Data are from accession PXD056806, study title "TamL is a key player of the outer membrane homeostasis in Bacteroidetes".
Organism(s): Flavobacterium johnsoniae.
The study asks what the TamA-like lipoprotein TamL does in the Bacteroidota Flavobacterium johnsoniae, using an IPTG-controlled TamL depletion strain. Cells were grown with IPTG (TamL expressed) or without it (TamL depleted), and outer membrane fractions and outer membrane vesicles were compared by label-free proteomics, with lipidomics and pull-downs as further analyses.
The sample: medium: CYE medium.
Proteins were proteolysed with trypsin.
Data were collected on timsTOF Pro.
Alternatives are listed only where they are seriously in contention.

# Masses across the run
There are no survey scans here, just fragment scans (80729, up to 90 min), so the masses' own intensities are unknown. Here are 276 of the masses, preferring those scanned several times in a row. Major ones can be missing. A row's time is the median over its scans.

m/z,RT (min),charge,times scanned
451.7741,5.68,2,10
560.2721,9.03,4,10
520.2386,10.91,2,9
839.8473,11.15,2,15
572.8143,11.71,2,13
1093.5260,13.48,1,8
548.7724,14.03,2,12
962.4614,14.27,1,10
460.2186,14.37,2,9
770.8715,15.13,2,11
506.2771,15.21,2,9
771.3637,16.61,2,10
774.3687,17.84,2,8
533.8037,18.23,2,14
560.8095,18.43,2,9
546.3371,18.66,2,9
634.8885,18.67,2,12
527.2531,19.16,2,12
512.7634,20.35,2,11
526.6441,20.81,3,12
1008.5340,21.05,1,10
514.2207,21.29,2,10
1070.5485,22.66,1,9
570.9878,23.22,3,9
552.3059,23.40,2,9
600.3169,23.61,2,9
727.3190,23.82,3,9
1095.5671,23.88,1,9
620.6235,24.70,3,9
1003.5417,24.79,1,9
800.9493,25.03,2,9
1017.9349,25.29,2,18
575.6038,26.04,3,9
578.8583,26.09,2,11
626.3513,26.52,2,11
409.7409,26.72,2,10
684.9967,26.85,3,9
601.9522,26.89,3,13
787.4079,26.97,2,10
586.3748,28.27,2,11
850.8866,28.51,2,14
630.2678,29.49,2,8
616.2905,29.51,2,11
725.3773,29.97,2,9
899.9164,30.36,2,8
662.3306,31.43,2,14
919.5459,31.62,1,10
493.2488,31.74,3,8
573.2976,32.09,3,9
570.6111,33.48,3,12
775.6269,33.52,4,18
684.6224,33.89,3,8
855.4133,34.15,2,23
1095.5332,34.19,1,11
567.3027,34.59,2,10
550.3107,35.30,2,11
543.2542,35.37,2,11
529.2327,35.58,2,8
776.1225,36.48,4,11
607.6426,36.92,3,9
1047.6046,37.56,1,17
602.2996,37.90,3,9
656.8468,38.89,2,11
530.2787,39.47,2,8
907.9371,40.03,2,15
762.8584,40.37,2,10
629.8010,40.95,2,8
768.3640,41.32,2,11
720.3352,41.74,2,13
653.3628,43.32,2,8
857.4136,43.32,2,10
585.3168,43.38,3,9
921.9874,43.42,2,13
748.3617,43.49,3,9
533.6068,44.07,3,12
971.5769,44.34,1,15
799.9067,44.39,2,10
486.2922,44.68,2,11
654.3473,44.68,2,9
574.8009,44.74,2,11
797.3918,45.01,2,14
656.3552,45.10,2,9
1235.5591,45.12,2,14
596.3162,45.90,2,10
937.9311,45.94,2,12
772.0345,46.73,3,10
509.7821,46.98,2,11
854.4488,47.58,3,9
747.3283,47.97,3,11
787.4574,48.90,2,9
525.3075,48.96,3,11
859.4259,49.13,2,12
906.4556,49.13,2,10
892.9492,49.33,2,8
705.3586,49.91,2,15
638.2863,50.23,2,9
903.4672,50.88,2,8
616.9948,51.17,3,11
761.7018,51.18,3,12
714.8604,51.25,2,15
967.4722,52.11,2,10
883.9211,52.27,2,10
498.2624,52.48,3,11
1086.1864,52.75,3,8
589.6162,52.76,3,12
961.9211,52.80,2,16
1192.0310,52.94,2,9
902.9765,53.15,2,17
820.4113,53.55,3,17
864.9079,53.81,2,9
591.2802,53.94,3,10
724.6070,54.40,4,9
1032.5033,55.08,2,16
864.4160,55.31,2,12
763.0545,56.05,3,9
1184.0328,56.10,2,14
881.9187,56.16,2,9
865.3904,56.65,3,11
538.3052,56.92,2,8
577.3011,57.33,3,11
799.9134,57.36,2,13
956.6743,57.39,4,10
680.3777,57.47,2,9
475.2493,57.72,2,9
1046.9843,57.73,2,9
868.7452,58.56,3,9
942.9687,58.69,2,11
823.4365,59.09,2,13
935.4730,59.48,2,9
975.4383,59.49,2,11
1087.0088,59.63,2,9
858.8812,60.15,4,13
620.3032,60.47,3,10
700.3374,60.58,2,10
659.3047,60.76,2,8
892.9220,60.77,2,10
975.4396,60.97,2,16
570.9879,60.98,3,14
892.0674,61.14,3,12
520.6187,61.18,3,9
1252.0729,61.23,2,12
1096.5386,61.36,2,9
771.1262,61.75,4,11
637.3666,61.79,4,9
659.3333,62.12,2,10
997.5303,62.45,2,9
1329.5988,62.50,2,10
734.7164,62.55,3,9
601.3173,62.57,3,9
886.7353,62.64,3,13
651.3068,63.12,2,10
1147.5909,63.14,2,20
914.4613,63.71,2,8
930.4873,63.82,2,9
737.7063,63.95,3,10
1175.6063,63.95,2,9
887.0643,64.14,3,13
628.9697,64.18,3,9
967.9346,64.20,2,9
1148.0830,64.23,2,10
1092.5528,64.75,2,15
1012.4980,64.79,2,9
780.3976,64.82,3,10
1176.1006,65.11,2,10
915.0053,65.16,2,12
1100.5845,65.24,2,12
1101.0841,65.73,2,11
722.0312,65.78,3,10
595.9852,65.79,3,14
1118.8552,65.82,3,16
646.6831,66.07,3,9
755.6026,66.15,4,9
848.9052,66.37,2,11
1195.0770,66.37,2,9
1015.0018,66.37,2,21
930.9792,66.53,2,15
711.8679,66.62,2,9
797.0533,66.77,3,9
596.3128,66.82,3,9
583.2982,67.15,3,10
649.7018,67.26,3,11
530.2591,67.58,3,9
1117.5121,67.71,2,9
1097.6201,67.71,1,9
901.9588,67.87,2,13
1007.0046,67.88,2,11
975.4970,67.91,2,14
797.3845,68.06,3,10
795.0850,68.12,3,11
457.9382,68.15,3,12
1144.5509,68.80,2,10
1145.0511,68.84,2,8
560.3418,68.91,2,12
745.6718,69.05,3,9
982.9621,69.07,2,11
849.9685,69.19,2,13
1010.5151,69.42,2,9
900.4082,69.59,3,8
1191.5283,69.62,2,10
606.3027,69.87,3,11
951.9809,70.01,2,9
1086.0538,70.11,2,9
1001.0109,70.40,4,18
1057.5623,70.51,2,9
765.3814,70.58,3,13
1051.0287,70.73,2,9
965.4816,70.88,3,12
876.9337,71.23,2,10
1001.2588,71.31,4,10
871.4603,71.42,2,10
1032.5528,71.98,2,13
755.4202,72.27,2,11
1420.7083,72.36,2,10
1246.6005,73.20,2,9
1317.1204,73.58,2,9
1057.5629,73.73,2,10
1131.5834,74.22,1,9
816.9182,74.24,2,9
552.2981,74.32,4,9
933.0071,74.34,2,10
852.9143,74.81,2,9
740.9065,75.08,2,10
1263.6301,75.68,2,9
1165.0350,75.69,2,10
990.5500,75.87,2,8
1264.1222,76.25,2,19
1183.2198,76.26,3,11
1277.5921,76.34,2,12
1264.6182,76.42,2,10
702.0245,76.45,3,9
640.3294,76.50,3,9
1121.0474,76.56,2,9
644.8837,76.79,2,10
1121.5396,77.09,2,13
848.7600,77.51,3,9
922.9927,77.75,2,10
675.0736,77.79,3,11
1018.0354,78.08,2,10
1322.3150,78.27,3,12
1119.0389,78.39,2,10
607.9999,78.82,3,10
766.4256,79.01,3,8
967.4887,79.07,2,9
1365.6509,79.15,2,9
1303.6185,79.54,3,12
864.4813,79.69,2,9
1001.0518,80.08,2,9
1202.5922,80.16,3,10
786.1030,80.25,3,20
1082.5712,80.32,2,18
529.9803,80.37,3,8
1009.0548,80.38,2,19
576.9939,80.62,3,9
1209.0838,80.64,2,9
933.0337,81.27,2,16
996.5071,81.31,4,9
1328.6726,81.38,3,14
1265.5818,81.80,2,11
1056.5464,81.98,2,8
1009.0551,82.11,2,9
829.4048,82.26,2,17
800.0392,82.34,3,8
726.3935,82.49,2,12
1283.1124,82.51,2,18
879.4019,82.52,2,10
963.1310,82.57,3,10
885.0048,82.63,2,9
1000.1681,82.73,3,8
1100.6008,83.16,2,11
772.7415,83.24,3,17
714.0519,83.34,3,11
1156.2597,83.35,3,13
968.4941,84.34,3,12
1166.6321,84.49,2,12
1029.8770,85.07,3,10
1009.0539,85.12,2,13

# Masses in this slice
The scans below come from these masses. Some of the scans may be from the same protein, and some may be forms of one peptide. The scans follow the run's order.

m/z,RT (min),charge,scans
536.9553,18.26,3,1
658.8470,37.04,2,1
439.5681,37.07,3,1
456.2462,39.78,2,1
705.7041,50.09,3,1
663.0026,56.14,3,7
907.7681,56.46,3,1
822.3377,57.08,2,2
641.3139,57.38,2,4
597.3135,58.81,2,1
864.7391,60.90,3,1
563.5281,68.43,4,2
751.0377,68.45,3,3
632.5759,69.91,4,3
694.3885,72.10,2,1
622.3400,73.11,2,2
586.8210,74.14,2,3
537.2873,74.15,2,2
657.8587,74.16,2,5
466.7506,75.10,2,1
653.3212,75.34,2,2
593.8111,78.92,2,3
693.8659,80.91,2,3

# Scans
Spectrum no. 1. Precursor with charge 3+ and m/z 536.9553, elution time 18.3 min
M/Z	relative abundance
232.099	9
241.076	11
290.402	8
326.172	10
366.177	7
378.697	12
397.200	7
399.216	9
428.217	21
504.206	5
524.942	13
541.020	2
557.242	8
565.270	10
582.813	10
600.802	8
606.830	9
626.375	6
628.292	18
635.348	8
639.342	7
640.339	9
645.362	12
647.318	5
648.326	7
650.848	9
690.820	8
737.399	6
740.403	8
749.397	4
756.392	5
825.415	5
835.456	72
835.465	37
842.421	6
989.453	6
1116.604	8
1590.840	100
Assigned peaks: 639.34 = y5+ | 835.46 = y7+ | 740.40 = y13++ | 606.83 = b11++ | 428.22 = b4-H2O+ | 628.29 = b6-H2O+ | 756.39 = b7-H2O+ | 378.70 = b7-H2O++ | 326.17 = internal PVE
Candidates:
- ESKTEAKPVEISYK (very likely, 90%)
Source protein: Peptidase family M28 (SAMN05444388_103440, A0A1M5LFZ9)

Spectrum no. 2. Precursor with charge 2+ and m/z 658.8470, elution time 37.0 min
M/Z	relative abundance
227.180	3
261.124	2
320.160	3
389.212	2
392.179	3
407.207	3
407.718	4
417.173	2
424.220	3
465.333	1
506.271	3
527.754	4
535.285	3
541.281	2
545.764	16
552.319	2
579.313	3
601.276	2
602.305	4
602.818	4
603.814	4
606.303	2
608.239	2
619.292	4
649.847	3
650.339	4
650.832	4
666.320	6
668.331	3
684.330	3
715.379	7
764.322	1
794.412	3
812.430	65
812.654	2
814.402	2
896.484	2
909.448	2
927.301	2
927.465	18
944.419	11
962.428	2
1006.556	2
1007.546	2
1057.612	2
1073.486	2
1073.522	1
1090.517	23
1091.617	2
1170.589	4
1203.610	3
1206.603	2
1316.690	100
Assigned peaks: 424.22 = y3+ | 552.32 = y4+ | 715.38 = y5+ | 812.43 = y6+ | 927.47 = y7+ | 1090.52 = y8+ | 545.76 = y8++ | 1203.61 = y9+ | 602.31 = y9++ | 227.18 = b2+ | 1170.59 = b9+ | 535.29 = y4-NH3+ | 909.45 = y7-H2O+ | 1073.49 = y8-NH3+ | 649.85 = precursor-H2O++ | 650.34 = precursor-NH3++ | 1316.69 = precursor+ | 261.12 = internal PY
Candidates:
- LIYDPYKNYK (near certain, 99%)
Source protein: Putative MetA-pathway of phenol degradation (SAMN05444388_105168, A0A1M5NYD2)

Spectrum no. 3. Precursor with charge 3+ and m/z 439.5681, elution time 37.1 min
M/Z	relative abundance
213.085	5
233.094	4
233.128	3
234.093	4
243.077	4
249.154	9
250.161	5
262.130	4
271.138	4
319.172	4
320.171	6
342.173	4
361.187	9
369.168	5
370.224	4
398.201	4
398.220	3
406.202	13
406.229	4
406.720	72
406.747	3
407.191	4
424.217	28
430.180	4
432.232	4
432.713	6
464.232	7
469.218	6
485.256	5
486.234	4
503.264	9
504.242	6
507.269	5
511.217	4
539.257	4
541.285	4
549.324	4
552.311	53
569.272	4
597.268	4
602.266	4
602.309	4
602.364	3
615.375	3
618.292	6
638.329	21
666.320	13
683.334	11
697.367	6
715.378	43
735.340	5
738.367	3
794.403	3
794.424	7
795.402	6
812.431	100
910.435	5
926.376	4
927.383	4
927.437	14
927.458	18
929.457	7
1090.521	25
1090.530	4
The same neutral mass as scan 2, at another charge and at about the same time. Shared peaks include that scan's y3+, y4+, y5+, y6+, y7+ and y8+.
Assigned peaks: 424.22 = y3+ | 552.31 = y4+ | 715.38 = y5+ | 812.43 = y6+ | 406.72 = y6++ | 927.46 = y7+ | 464.23 = y7++ | 1090.52 = y8+ | 407.19 = y3-NH3+ | 795.40 = y6-NH3+ | 398.20 = y6-NH3++ | 910.44 = y7-NH3+ | 213.09 = internal DP | 503.26 = internal PYKN | 504.24 = internal DPYK | 569.27 = internal YKNY
Candidates:
- LIYDPYKNYK (near certain, 99%)
Source protein: Putative MetA-pathway of phenol degradation (SAMN05444388_105168, A0A1M5NYD2)

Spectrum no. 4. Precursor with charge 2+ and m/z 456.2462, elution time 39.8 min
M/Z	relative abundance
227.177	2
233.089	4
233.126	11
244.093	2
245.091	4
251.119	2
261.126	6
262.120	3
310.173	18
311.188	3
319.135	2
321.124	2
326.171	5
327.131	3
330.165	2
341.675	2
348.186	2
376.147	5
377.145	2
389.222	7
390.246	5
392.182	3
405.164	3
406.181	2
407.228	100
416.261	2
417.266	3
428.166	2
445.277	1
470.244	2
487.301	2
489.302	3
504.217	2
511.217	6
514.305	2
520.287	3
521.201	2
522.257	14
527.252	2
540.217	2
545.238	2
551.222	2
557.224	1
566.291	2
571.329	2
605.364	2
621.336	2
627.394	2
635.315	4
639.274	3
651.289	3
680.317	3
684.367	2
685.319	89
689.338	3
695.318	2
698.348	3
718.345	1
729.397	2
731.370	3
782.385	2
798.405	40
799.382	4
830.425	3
Against scan 2, the neutral mass is about 405.20 Da lighter. The peaks in common include that scan's b2+. Shifted by that mass: scan 2's y5+ to 310.17 (y2+ here), y6+ to 407.23 (y3+ here), y7+ to 522.26 (y4+ here), y8+ to 685.32 (y5+ here), y9+ to 798.41 (y6+ here).
Assigned peaks: 310.17 = y2+ | 407.23 = y3+ | 522.26 = y4+ | 685.32 = y5+ | 798.41 = y6+ | 227.18 = b2+ | 390.25 = b3+ | 389.22 = y3-H2O+ | 261.13 = internal PY | 392.18 = internal IYD
Candidates:
- LIYDPYK (near certain, 98%)
Source protein: Putative MetA-pathway of phenol degradation (SAMN05444388_105168, A0A1M5NYD2)

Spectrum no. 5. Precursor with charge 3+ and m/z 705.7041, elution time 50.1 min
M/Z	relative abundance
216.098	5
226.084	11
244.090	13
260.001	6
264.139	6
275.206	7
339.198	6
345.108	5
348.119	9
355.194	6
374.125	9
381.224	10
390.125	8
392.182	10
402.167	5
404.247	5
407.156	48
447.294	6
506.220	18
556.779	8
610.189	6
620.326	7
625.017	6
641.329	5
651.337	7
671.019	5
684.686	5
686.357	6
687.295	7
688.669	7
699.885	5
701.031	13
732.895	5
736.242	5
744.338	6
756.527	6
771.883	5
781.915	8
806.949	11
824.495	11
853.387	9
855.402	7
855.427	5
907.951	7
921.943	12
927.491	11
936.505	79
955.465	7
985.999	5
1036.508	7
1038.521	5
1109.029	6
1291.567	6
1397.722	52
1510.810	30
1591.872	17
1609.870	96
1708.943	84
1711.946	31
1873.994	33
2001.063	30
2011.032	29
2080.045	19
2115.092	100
Assigned peaks: 275.21 = y2+ | 404.25 = y3+ | 824.50 = y7+ | 620.33 = y10++ | 1397.72 = y12+ | 1510.81 = y13+ | 1609.87 = y14+ | 1708.94 = y15+ | 936.51 = y16++ | 2001.06 = y17+ | 244.09 = b2+ | 407.16 = b3+ | 506.22 = b4+ | 1591.87 = y14-H2O+ | 927.49 = y16-H2O++ | 226.08 = b2-H2O+ | 390.13 = b3-NH3+ | 216.10 = a2+ | 2115.09 = precursor+ | 392.18 = internal EYV
Candidates:
- NEYVVLSAHYDHIGIEKK (near certain, 99%)
Source protein: Peptidase family M28 (SAMN05444388_103440, A0A1M5LFZ9)

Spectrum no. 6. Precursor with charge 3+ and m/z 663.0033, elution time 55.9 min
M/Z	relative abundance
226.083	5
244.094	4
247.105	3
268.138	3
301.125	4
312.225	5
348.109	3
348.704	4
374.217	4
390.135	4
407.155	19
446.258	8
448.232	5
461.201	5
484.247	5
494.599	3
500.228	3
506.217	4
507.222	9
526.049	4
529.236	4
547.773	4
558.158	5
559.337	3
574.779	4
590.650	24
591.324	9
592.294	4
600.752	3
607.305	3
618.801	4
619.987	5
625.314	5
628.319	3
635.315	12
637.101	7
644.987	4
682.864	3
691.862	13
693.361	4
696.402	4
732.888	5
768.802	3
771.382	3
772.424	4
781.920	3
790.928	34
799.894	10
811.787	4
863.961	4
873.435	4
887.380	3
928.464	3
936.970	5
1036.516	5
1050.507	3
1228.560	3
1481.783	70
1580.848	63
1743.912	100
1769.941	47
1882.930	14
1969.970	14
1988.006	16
Relative to scan 5, the neutral mass is about 128.10 Da lighter. Recurring here: that scan's b2+, b3+ and b4+. Moved by the same mass: that scan's y7+ to 696.40 (y6+ here), y14+ to 1481.78 (y13+ here), y15+ to 1580.85 (y14+ here).
Assigned peaks: 446.26 = y4+ | 559.34 = y5+ | 696.40 = y6+ | 348.70 = y6++ | 635.32 = y11++ | 691.86 = y12++ | 1481.78 = y13+ | 1580.85 = y14+ | 790.93 = y14++ | 1743.91 = y15+ | 936.97 = y16++ | 244.09 = b2+ | 407.16 = b3+ | 506.22 = b4+ | 771.38 = b13++ | 799.89 = b14++ | 547.77 = y9-NH3++ | 682.86 = y12-H2O++ | 732.89 = y13-NH3++ | 781.92 = y14-H2O++ | 863.96 = y15-NH3++ | 928.46 = y16-NH3++ | 226.08 = b2-H2O+ | 390.14 = b3-NH3+
Candidates:
- NEYVVLSAHYDHIGIEK (near certain, 99%)
Source protein: Peptidase family M28 (SAMN05444388_103440, A0A1M5LFZ9)

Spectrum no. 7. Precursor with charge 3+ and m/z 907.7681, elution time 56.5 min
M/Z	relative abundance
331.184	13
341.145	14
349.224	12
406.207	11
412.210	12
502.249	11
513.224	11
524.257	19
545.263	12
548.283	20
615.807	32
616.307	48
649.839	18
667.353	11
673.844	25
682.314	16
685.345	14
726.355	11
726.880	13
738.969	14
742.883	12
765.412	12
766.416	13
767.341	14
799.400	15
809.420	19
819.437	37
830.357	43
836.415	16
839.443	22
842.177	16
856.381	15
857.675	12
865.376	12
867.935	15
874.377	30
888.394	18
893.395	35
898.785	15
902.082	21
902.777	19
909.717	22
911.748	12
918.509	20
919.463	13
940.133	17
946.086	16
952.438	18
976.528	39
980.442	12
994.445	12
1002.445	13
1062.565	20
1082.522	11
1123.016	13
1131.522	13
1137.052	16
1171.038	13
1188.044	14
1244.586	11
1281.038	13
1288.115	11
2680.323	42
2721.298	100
Assigned peaks: 548.28 = y5+ | 819.44 = y8+ | 918.51 = y9+ | 1062.57 = y11+ | 1244.59 = b11+ | 830.36 = b15++ | 1002.45 = b19++ | 1123.02 = b22++ | 615.81 = y13-H2O++ | 616.31 = y13-NH3++ | 865.38 = b16-NH3++ | 893.40 = b17-H2O++ | 902.08 = precursor-NH3+++ | 341.15 = internal QPD
Candidates:
- KQQPDQIYN[+0.9840]GANDDASGVTAVAQMAK (toss-up, 60%)
- KQQ[+0.9840]PDQIYNGANDDASGVTAVAQMAK (long shot, 10%)
- KQ[+0.9840]QPDQIYNGANDDASGVTAVAQMAK (long shot, 10%)
- KQQPDQ[+0.9840]IYNGANDDASGVTAVAQMAK (long shot, 5%)
- anything else (long shot, 15%)
The peaks do not settle the modification site.
Source protein: Peptidase family M28 (SAMN05444388_103440, A0A1M5LFZ9)

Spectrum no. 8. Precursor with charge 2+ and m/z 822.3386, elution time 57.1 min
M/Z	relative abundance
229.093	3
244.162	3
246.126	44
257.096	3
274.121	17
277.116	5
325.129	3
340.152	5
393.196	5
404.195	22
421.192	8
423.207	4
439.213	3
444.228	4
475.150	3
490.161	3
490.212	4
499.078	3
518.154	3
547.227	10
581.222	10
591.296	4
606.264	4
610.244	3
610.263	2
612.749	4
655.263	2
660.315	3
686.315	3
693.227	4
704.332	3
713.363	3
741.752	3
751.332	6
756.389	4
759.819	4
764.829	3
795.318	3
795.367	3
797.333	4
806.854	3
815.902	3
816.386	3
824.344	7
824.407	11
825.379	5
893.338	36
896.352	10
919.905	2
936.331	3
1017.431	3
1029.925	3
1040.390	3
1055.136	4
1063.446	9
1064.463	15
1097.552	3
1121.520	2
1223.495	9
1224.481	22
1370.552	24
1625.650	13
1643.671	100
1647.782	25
Assigned peaks: 244.16 = y2+ | 404.20 = y3+ | 893.34 = y7+ | 1063.45 = y9+ | 1223.50 = y10+ | 1370.55 = y11+ | 274.12 = b2+ | 421.19 = b3+ | 581.22 = b4+ | 751.33 = b6+ | 1040.39 = b8+ | 246.13 = a2+ | 393.20 = a3+ | 1643.67 = precursor+ | 490.16 = internal C[+57.0215]EEA
Candidates:
- C[+57.0215]IFC[+57.0215]GLC[+57.0215]EEAC[+57.0215]PK (near certain, 99%)
Source protein: NADH-quinone oxidoreductase subunit I (nuoI, A0A1M5H5T6)

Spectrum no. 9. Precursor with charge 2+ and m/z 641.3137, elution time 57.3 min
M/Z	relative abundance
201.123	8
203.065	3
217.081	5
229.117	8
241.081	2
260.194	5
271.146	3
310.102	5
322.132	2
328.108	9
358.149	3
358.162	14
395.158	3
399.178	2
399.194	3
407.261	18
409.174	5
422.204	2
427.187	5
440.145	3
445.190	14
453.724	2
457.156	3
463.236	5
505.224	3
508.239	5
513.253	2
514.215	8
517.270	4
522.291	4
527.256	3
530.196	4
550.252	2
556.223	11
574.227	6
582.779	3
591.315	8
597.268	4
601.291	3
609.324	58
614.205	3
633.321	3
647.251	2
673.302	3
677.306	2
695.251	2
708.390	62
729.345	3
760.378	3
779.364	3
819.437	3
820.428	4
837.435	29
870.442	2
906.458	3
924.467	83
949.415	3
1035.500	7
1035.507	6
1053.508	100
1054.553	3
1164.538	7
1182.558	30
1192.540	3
Assigned peaks: 260.19 = y2+ | 407.26 = y3+ | 522.29 = y4+ | 609.32 = y5+ | 708.39 = y6+ | 837.44 = y7+ | 924.47 = y8+ | 1053.51 = y9+ | 527.26 = y9++ | 1182.56 = y10+ | 229.12 = b2+ | 358.16 = b3+ | 445.19 = b4+ | 574.23 = b5+ | 673.30 = b6+ | 591.32 = y5-H2O+ | 819.44 = y7-H2O+ | 906.46 = y8-H2O+ | 453.72 = y8-H2O++ | 1035.50 = y9-H2O+ | 1164.54 = y10-H2O+ | 582.78 = y10-H2O++ | 427.19 = b4-H2O+ | 556.22 = b5-H2O+ | 201.12 = a2+ | 203.07 = internal SD | 217.08 = internal ES
Candidates:
- VEESEVSDFLK (near certain, 99%)
Source protein: Peptidase family M28 (SAMN05444388_103440, A0A1M5LFZ9)

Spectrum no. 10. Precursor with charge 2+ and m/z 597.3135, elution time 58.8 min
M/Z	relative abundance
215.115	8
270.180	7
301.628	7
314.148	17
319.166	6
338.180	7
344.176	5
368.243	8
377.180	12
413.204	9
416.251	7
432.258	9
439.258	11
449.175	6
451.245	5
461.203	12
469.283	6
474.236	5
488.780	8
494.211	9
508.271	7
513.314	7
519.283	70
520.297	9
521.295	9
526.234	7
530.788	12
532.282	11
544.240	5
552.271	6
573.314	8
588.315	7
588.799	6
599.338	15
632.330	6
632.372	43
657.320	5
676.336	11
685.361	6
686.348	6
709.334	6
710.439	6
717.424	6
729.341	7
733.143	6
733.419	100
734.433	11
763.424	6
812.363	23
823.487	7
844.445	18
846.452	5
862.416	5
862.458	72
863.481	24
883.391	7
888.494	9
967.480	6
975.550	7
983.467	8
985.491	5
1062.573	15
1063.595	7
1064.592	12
Assigned peaks: 319.17 = y3+ | 432.26 = y4+ | 519.28 = y5+ | 632.37 = y6+ | 733.42 = y7+ | 862.46 = y8+ | 975.55 = y9+ | 1062.57 = y10+ | 461.20 = b4+ | 215.12 = y2-NH3+ | 844.45 = y8-H2O+ | 314.15 = b3-H2O+ | 544.24 = b5-H2O+ | 657.32 = b6-H2O+ | 588.32 = precursor-H2O++ | 588.80 = precursor-NH3++
Candidates:
- MSIETISLSGR (near certain, 99%)
Source protein: NADH-quinone oxidoreductase subunit I (nuoI, A0A1M5H5T6)

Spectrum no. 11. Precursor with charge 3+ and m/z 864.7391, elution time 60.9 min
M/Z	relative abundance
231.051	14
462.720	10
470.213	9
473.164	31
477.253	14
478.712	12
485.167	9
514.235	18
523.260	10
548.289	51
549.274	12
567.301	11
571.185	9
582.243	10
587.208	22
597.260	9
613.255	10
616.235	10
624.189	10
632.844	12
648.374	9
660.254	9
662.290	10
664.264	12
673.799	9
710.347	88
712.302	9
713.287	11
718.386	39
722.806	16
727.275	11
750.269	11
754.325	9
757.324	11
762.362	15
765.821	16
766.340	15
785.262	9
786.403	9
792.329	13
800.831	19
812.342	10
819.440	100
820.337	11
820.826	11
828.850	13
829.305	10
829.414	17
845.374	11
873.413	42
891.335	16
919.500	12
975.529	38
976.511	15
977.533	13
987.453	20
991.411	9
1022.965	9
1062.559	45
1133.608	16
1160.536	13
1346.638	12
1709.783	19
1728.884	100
Assigned peaks: 477.25 = y4+ | 548.29 = y5+ | 718.39 = y7+ | 819.44 = y8+ | 975.53 = y10+ | 1062.56 = y11+ | 1133.61 = y12+ | 567.30 = y12++ | 597.26 = b5+ | 710.35 = b6+ | 873.41 = b7+ | 987.45 = b8+ | 1346.64 = y14-NH3+
Candidates:
- QQPDQIYNGANDDASGVTAVAQMAK (very likely, 90%)
Source protein: Peptidase family M28 (SAMN05444388_103440, A0A1M5LFZ9)

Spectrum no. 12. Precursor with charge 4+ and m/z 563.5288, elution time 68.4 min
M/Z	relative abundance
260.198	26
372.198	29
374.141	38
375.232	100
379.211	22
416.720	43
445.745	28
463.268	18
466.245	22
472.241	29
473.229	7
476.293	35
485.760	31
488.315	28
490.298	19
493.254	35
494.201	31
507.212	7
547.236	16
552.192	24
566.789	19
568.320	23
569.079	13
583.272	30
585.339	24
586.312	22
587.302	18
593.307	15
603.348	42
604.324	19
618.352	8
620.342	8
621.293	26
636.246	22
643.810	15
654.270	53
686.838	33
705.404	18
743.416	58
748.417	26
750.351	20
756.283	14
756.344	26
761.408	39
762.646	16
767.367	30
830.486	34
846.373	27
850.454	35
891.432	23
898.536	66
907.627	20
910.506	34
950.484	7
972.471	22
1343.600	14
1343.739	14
Assigned peaks: 375.23 = y3+ | 488.32 = y4+ | 603.35 = y5+ | 761.41 = y7+ | 850.45 = b7+ | 643.81 = b11++ | 1343.60 = b12+ | 585.34 = y5-H2O+ | 586.31 = y5-NH3+ | 743.42 = y7-H2O+ | 372.20 = y7-H2O++ | 891.43 = y8-NH3+ | 445.75 = y8-H2O++ | 750.35 = y14-NH3++ | 604.32 = b5-H2O+ | 416.72 = b7-H2O++
Candidates:
- EKHNLLDYDASGFGTDLSIR (very likely, 90%)
Source protein: Putative MetA-pathway of phenol degradation (SAMN05444388_105168, A0A1M5NYD2)

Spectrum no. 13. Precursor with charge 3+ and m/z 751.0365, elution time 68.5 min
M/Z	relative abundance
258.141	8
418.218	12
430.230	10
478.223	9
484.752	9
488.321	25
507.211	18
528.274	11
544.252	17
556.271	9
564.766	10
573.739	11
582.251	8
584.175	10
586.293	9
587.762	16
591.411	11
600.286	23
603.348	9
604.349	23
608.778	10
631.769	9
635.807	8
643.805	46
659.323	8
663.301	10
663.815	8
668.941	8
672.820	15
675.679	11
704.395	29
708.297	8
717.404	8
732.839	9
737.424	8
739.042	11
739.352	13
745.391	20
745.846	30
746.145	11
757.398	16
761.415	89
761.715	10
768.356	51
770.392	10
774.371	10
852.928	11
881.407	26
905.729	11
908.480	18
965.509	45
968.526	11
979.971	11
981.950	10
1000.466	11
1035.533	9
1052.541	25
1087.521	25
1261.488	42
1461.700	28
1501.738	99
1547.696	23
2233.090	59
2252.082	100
The same neutral mass as scan 12, at another charge and at about the same time. Recurring here: that scan's b11++, y4+, y5+ and y7+.
Assigned peaks: 488.32 = y4+ | 603.35 = y5+ | 704.40 = y6+ | 761.42 = y7+ | 908.48 = y8+ | 965.51 = y9+ | 1052.54 = y10+ | 258.14 = b2+ | 564.77 = b9++ | 600.29 = b10++ | 643.81 = b11++ | 745.85 = b13++ | 1547.70 = b14+ | 774.37 = b14++ | 717.40 = b6-H2O+ | 663.30 = b12-H2O++ | 507.21 = internal LDYD
Candidates:
- EKHNLLDYDASGFGTDLSIR (very likely, 90%)
Source protein: Putative MetA-pathway of phenol degradation (SAMN05444388_105168, A0A1M5NYD2)

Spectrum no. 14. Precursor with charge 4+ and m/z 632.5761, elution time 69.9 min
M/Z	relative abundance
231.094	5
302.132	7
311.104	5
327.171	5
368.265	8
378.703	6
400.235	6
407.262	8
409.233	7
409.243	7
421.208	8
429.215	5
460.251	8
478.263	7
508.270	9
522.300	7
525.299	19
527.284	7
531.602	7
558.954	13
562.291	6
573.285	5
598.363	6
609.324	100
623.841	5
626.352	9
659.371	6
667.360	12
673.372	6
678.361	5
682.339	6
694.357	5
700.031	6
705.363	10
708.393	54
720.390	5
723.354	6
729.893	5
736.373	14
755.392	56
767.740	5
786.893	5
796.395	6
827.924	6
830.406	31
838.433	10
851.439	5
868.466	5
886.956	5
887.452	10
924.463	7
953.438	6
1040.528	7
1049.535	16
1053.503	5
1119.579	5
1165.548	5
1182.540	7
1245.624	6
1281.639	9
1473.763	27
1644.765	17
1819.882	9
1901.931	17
Relative to scan 9, the neutral mass is about 1245.66 Da heavier. Recurring here: that scan's y3+, y4+, y5+, y6+, y8+, y9+ and y10+. Moved by the same mass: that scan's b5+ to 1819.88 (b16+ here).
Assigned peaks: 407.26 = y3+ | 522.30 = y4+ | 609.32 = y5+ | 708.39 = y6+ | 924.46 = y8+ | 1053.50 = y9+ | 1182.54 = y10+ | 1281.64 = y11+ | 705.36 = y12++ | 786.89 = y13++ | 830.41 = y14++ | 886.96 = y15++ | 1901.93 = y16+ | 1049.54 = y18++ | 700.03 = y18+++ | 231.09 = b2+ | 302.13 = b3+ | 527.28 = b5+ | 626.35 = b6+ | 755.39 = b7+ | 868.47 = b8+ | 478.26 = b9++ | 623.84 = b11++ | 673.37 = b12++ | 1819.88 = b16+ | 1165.55 = y10-NH3+ | 1040.53 = y18-H2O++ | 851.44 = b8-NH3+ | 887.45 = y15++ isotope
Candidates:
- TEAKPVEISYKVEESEVSDFLK (near certain, 99%)
Source protein: Peptidase family M28 (SAMN05444388_103440, A0A1M5LFZ9)

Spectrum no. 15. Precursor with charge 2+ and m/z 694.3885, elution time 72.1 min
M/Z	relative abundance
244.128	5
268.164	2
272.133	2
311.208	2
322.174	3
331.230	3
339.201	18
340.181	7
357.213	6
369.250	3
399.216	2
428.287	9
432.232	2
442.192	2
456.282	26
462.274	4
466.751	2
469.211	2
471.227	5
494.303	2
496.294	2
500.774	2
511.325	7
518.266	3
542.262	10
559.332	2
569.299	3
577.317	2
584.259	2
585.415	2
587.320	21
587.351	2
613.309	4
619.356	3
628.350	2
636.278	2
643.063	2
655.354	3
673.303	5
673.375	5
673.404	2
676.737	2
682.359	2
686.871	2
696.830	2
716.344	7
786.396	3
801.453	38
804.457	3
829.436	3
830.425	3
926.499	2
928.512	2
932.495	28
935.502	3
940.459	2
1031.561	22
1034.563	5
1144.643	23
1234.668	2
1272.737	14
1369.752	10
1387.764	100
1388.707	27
Assigned peaks: 331.23 = y3+ | 462.27 = y4+ | 801.45 = y7+ | 932.50 = y8+ | 466.75 = y8++ | 1031.56 = y9+ | 1144.64 = y10+ | 1272.74 = y11+ | 244.13 = b2+ | 357.21 = b3+ | 456.28 = b4+ | 587.32 = b5+ | 926.50 = b8+ | 339.20 = b3-H2O+ | 428.29 = a4+ | 1387.76 = precursor+ | 471.23 = internal MPLE | 542.26 = internal PLEMA
Candidates:
- DKLVMPLEMAIK (near certain, 99%)
Source protein: NADH-quinone oxidoreductase subunit I (nuoI, A0A1M5H5T6)

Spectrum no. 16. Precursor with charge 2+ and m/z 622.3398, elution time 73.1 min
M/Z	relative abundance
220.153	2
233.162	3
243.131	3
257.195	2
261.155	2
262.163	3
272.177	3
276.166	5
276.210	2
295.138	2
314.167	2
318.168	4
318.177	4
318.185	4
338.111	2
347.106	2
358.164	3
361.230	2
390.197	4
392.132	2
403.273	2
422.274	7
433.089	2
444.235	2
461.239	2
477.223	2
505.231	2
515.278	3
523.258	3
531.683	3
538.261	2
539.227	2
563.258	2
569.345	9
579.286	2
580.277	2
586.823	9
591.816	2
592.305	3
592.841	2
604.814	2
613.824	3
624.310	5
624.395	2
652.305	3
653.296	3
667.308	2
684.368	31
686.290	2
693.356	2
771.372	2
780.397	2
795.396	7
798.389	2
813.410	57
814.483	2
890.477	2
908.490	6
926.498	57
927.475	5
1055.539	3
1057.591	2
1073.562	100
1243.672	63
Assigned peaks: 422.27 = y3+ | 569.35 = y4+ | 684.37 = y5+ | 813.41 = y6+ | 926.50 = y7+ | 1073.56 = y8+ | 586.82 = y9++ | 318.19 = b3+ | 257.20 = y2-H2O+ | 795.40 = y6-H2O+ | 908.49 = y7-H2O+ | 1055.54 = y8-H2O+ | 613.82 = precursor-NH3++ | 1243.67 = precursor+ | 243.13 = internal LE | 505.23 = internal FLED
Candidates:
- AVFLEDFFKK (near certain, 99%)
Source protein: Peptidase family M28 (SAMN05444388_103440, A0A1M5LFZ9)

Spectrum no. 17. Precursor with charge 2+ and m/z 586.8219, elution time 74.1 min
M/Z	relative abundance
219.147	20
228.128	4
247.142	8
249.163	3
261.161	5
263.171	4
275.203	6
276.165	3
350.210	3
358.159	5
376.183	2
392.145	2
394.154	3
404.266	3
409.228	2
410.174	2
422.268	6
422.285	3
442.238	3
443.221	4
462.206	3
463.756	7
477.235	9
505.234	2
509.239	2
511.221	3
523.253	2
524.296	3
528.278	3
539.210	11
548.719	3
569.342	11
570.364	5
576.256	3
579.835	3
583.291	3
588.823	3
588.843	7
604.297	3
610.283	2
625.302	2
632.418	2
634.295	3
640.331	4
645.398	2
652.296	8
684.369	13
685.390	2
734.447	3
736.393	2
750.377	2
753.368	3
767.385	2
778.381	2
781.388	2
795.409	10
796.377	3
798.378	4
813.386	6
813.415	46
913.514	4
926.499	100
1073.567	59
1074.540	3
Against scan 16, this peptide measures about 71.04 Da lighter. The peaks in common include that scan's y3+, y4+, y5+, y6+, y7+ and y8+. Moved by the same mass: that scan's b3+ to 247.14 (b2+ here).
Assigned peaks: 275.20 = y2+ | 422.27 = y3+ | 569.34 = y4+ | 684.37 = y5+ | 813.42 = y6+ | 926.50 = y7+ | 463.76 = y7++ | 1073.57 = y8+ | 247.14 = b2+ | 604.30 = b5+ | 404.27 = y3-H2O+ | 795.41 = y6-H2O+ | 796.38 = y6-NH3+ | 528.28 = y8-H2O++ | 219.15 = a2+ | 261.16 = internal FL | 358.16 = internal LED | 392.15 = internal EDF | 539.21 = internal EDFF
Candidates:
- VFLEDFFKK (near certain, 99%)
Source protein: Peptidase family M28 (SAMN05444388_103440, A0A1M5LFZ9)

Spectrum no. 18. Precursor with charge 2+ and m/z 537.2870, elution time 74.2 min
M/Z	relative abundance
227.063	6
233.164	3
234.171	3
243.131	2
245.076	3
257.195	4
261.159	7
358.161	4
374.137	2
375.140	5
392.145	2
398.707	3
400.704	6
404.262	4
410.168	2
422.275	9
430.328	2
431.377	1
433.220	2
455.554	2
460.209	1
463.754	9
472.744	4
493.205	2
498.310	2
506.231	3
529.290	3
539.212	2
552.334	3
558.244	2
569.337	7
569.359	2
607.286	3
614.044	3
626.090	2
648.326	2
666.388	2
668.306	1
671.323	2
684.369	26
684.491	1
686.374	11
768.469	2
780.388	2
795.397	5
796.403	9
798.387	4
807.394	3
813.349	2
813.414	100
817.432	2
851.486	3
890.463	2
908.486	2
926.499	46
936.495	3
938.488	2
Against scan 17, the neutral mass is about 99.07 Da lighter. Recurring here: that scan's y3+, y4+, y5+, y6+, y7+ and y7++.
Assigned peaks: 422.28 = y3+ | 569.34 = y4+ | 684.37 = y5+ | 813.41 = y6+ | 926.50 = y7+ | 463.75 = y7++ | 261.16 = b2+ | 257.20 = y2-H2O+ | 404.26 = y3-H2O+ | 795.40 = y6-H2O+ | 908.49 = y7-H2O+ | 233.16 = a2+ | 243.13 = internal LE | 245.08 = internal ED | 358.16 = internal LED | 392.15 = internal EDF | 410.17 = internal DFF | 539.21 = internal EDFF
Candidates:
- FLEDFFKK (near certain, 99%)
Source protein: Peptidase family M28 (SAMN05444388_103440, A0A1M5LFZ9)

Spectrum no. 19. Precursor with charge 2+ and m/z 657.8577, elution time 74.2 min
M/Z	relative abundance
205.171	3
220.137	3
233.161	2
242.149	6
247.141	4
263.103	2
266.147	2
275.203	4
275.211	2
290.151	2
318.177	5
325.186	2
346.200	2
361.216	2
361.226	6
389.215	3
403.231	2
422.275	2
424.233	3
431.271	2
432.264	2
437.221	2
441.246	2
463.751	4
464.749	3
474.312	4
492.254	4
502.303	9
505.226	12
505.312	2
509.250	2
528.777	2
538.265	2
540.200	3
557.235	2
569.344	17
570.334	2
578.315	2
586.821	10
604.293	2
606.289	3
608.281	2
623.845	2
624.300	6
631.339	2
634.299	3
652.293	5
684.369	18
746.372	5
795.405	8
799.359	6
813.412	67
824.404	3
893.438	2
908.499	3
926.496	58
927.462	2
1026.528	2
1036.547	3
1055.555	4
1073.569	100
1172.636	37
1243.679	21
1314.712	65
Compared with scan 16, the neutral mass is about 71.04 Da heavier. Shared peaks include scan 16's y3+, y4+, y5+, y6+, y7+, y8+ and y9++. Moved by the same mass: that scan's b3+ to 389.22 (b4+ here).
Assigned peaks: 275.21 = y2+ | 422.28 = y3+ | 569.34 = y4+ | 684.37 = y5+ | 813.41 = y6+ | 926.50 = y7+ | 463.75 = y7++ | 1073.57 = y8+ | 1172.64 = y9+ | 586.82 = y9++ | 1243.68 = y10+ | 242.15 = b3+ | 389.22 = b4+ | 502.30 = b5+ | 631.34 = b6+ | 746.37 = b7+ | 893.44 = b8+ | 795.41 = y6-H2O+ | 1055.56 = y8-H2O+ | 528.78 = y8-NH3++ | 1314.71 = precursor+ | 263.10 = internal DF | 505.23 = internal FLED | 538.27 = internal DFFK
Candidates:
- AAVFLEDFFKK (near certain, 99%)
Source protein: Peptidase family M28 (SAMN05444388_103440, A0A1M5LFZ9)

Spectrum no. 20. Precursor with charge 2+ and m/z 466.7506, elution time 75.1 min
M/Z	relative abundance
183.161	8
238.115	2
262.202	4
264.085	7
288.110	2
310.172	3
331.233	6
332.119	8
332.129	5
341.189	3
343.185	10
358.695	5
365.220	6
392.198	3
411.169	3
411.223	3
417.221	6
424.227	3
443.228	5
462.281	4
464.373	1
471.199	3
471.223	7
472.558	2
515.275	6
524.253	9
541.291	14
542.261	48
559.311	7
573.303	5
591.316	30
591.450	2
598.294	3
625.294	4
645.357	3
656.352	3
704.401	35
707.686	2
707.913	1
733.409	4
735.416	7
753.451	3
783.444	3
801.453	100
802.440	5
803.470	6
Relative to scan 15, this peptide measures about 455.28 Da lighter. The peaks in common include scan 15's y3+ and y7+. Shifted by that mass: scan 15's b8+ to 471.22 (b4+ here).
Assigned peaks: 331.23 = y3+ | 591.32 = y5+ | 704.40 = y6+ | 801.45 = y7+ | 471.22 = b4+ | 573.30 = y5-H2O+ | 783.44 = y7-H2O+ | 332.13 = internal EMA | 542.26 = internal PLEMA
Candidates:
- MPLEMAIK (near certain, 99%)
Source protein: NADH-quinone oxidoreductase subunit I (nuoI, A0A1M5H5T6)

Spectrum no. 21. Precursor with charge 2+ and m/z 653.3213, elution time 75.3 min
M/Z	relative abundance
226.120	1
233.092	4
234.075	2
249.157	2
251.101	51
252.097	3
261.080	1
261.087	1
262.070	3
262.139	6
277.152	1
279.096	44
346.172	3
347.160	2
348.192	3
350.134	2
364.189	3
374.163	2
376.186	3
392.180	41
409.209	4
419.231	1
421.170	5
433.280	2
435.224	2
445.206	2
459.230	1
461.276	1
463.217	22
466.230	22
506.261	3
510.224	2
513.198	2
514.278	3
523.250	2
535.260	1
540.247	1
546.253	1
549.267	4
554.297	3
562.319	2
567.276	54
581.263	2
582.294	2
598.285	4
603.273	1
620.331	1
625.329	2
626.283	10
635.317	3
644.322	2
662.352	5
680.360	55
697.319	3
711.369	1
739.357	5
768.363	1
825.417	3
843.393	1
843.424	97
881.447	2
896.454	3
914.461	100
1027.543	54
Assigned peaks: 262.14 = y2+ | 409.21 = y3+ | 466.23 = y4+ | 567.28 = y5+ | 680.36 = y6+ | 843.42 = y7+ | 914.46 = y8+ | 1027.54 = y9+ | 514.28 = y9++ | 279.10 = b2+ | 392.18 = b3+ | 463.22 = b4+ | 626.28 = b5+ | 739.36 = b6+ | 549.27 = y5-H2O+ | 662.35 = y6-H2O+ | 825.42 = y7-H2O+ | 896.45 = y8-H2O+ | 261.09 = b2-H2O+ | 445.21 = b4-H2O+ | 251.10 = a2+ | 364.19 = a3+ | 435.22 = a4+ | 598.29 = a5+ | 711.37 = a6+ | 644.32 = precursor-H2O++ | 249.16 = internal YL-CO | 277.15 = internal YL | 348.19 = internal YLA | 419.23 = internal ITGF | 421.17 = internal TGFD | 461.28 = internal LAYI
Candidates:
- DYLAYITGFDK (near certain, 99%)
Source protein: Peptidase family M28 (SAMN05444388_103440, A0A1M5LFZ9)

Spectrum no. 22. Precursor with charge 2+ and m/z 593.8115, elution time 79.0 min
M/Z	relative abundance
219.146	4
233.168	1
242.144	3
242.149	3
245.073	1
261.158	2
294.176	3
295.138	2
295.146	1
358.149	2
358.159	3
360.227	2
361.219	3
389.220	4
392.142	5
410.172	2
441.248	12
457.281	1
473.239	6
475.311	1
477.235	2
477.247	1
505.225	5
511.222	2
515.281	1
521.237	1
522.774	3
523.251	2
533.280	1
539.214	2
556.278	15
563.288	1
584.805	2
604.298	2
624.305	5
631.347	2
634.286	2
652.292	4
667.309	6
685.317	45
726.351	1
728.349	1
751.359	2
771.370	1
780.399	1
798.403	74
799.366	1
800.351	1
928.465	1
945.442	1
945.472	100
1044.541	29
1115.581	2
Relative to scan 19, this peptide measures about 128.09 Da lighter. Shared peaks include scan 19's b3+, b4+ and b6+. Shifted by that mass: scan 19's y3+ to 294.18 (y2+ here), y4+ to 441.25 (y3+ here), y5+ to 556.28 (y4+ here), y6+ to 685.32 (y5+ here), y7+ to 798.40 (y6+ here).
Assigned peaks: 294.18 = y2+ | 441.25 = y3+ | 556.28 = y4+ | 685.32 = y5+ | 798.40 = y6+ | 945.47 = y7+ | 473.24 = y7++ | 1044.54 = y8+ | 522.77 = y8++ | 1115.58 = y9+ | 242.15 = b3+ | 389.22 = b4+ | 631.35 = b6+ | 667.31 = y5-H2O+ | 780.40 = y6-H2O+ | 728.35 = b7-H2O+ | 584.81 = precursor-H2O++ | 261.16 = internal FL | 295.15 = internal FF | 358.16 = internal LED | 360.23 = internal VFL | 392.14 = internal EDF | 410.17 = internal DFF | 539.21 = internal EDFF
Candidates:
- AAVFLEDFFK (near certain, 99%)
Source protein: Peptidase family M28 (SAMN05444388_103440, A0A1M5LFZ9)

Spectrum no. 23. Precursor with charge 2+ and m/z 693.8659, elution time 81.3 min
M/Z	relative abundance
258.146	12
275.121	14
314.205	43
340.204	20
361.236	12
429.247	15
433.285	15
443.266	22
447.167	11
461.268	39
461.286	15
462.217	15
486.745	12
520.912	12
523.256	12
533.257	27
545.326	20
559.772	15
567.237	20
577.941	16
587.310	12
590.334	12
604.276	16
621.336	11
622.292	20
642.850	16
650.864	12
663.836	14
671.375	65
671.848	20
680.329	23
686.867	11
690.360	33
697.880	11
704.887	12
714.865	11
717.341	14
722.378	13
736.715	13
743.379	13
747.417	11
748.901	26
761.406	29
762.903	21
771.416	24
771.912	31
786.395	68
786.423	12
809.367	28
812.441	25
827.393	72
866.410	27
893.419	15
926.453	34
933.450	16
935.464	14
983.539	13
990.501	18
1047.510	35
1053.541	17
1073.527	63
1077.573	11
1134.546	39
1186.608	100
Assigned peaks: 462.22 = y4+ | 533.26 = y5+ | 680.33 = y6+ | 827.39 = y7+ | 926.45 = y8+ | 1073.53 = y9+ | 1186.61 = y10+ | 314.21 = b3+ | 461.27 = b4+ | 258.15 = y2-H2O+ | 809.37 = y7-H2O+ | 443.27 = b4-H2O+
Candidates:
- SILFVFFAGEEK (near certain, 99%)
Source protein: Peptidase family M28 (SAMN05444388_103440, A0A1M5LFZ9)
Probably co-isolated: EKESELKVNQVGLSVSGGFDYFITK (4+, m/z 694.36): 671.38 = y5+ | 786.40 = y6+ | 1047.51 = y9+ | 1134.55 = y10+

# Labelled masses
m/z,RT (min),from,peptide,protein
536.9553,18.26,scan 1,ESKTEAKPVEISYK,Peptidase family M28 (A0A1M5LFZ9)
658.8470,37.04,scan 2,LIYDPYKNYK,Putative MetA-pathway of phenol degradation (A0A1M5NYD2)
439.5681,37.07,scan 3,LIYDPYKNYK,Putative MetA-pathway of phenol degradation (A0A1M5NYD2)
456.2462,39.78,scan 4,LIYDPYK,Putative MetA-pathway of phenol degradation (A0A1M5NYD2)
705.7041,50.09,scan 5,NEYVVLSAHYDHIGIEKK,Peptidase family M28 (A0A1M5LFZ9)
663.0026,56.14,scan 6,NEYVVLSAHYDHIGIEK,Peptidase family M28 (A0A1M5LFZ9)
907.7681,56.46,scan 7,KQQPDQIYN[+0.9840]GANDDASGVTAVAQMAK (site uncertain),Peptidase family M28 (A0A1M5LFZ9)
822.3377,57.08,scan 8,C[+57.0215]IFC[+57.0215]GLC[+57.0215]EEAC[+57.0215]PK,nuoI
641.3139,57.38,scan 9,VEESEVSDFLK,Peptidase family M28 (A0A1M5LFZ9)
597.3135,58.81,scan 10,MSIETISLSGR,nuoI
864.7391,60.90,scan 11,QQPDQIYNGANDDASGVTAVAQMAK,Peptidase family M28 (A0A1M5LFZ9)
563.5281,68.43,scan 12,EKHNLLDYDASGFGTDLSIR,Putative MetA-pathway of phenol degradation (A0A1M5NYD2)
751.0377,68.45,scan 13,EKHNLLDYDASGFGTDLSIR,Putative MetA-pathway of phenol degradation (A0A1M5NYD2)
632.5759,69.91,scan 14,TEAKPVEISYKVEESEVSDFLK,Peptidase family M28 (A0A1M5LFZ9)
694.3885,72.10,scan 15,DKLVMPLEMAIK,nuoI
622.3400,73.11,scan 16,AVFLEDFFKK,Peptidase family M28 (A0A1M5LFZ9)
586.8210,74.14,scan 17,VFLEDFFKK,Peptidase family M28 (A0A1M5LFZ9)
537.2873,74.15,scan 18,FLEDFFKK,Peptidase family M28 (A0A1M5LFZ9)
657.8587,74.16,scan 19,AAVFLEDFFKK,Peptidase family M28 (A0A1M5LFZ9)
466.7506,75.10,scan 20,MPLEMAIK,nuoI
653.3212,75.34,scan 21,DYLAYITGFDK,Peptidase family M28 (A0A1M5LFZ9)
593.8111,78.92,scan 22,AAVFLEDFFK,Peptidase family M28 (A0A1M5LFZ9)
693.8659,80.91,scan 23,SILFVFFAGEEK,Peptidase family M28 (A0A1M5LFZ9)

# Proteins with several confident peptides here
- Scans 1, 5, 6, 7, 9, 11, 14, 16, 17, 18, 19, 21, 22 and 23: 14 peptides of Peptidase family M28 (SAMN05444388_103440, A0A1M5LFZ9). These scans cover residues 26-50, 70-80, 117-159, 170-181 and 216-226 of its 325 residues.
- Scans 2, 3, 4, 12 and 13: 3 peptides of Putative MetA-pathway of phenol degradation (SAMN05444388_105168, A0A1M5NYD2). These scans cover residues 68-87 and 130-139 of its 333 residues.
- Scans 8, 10, 15 and 20: 4 peptides of NADH-quinone oxidoreductase subunit I (nuoI, A0A1M5H5T6). These scans cover residues 1-11, 124-136 and 162-173 of its 181 residues.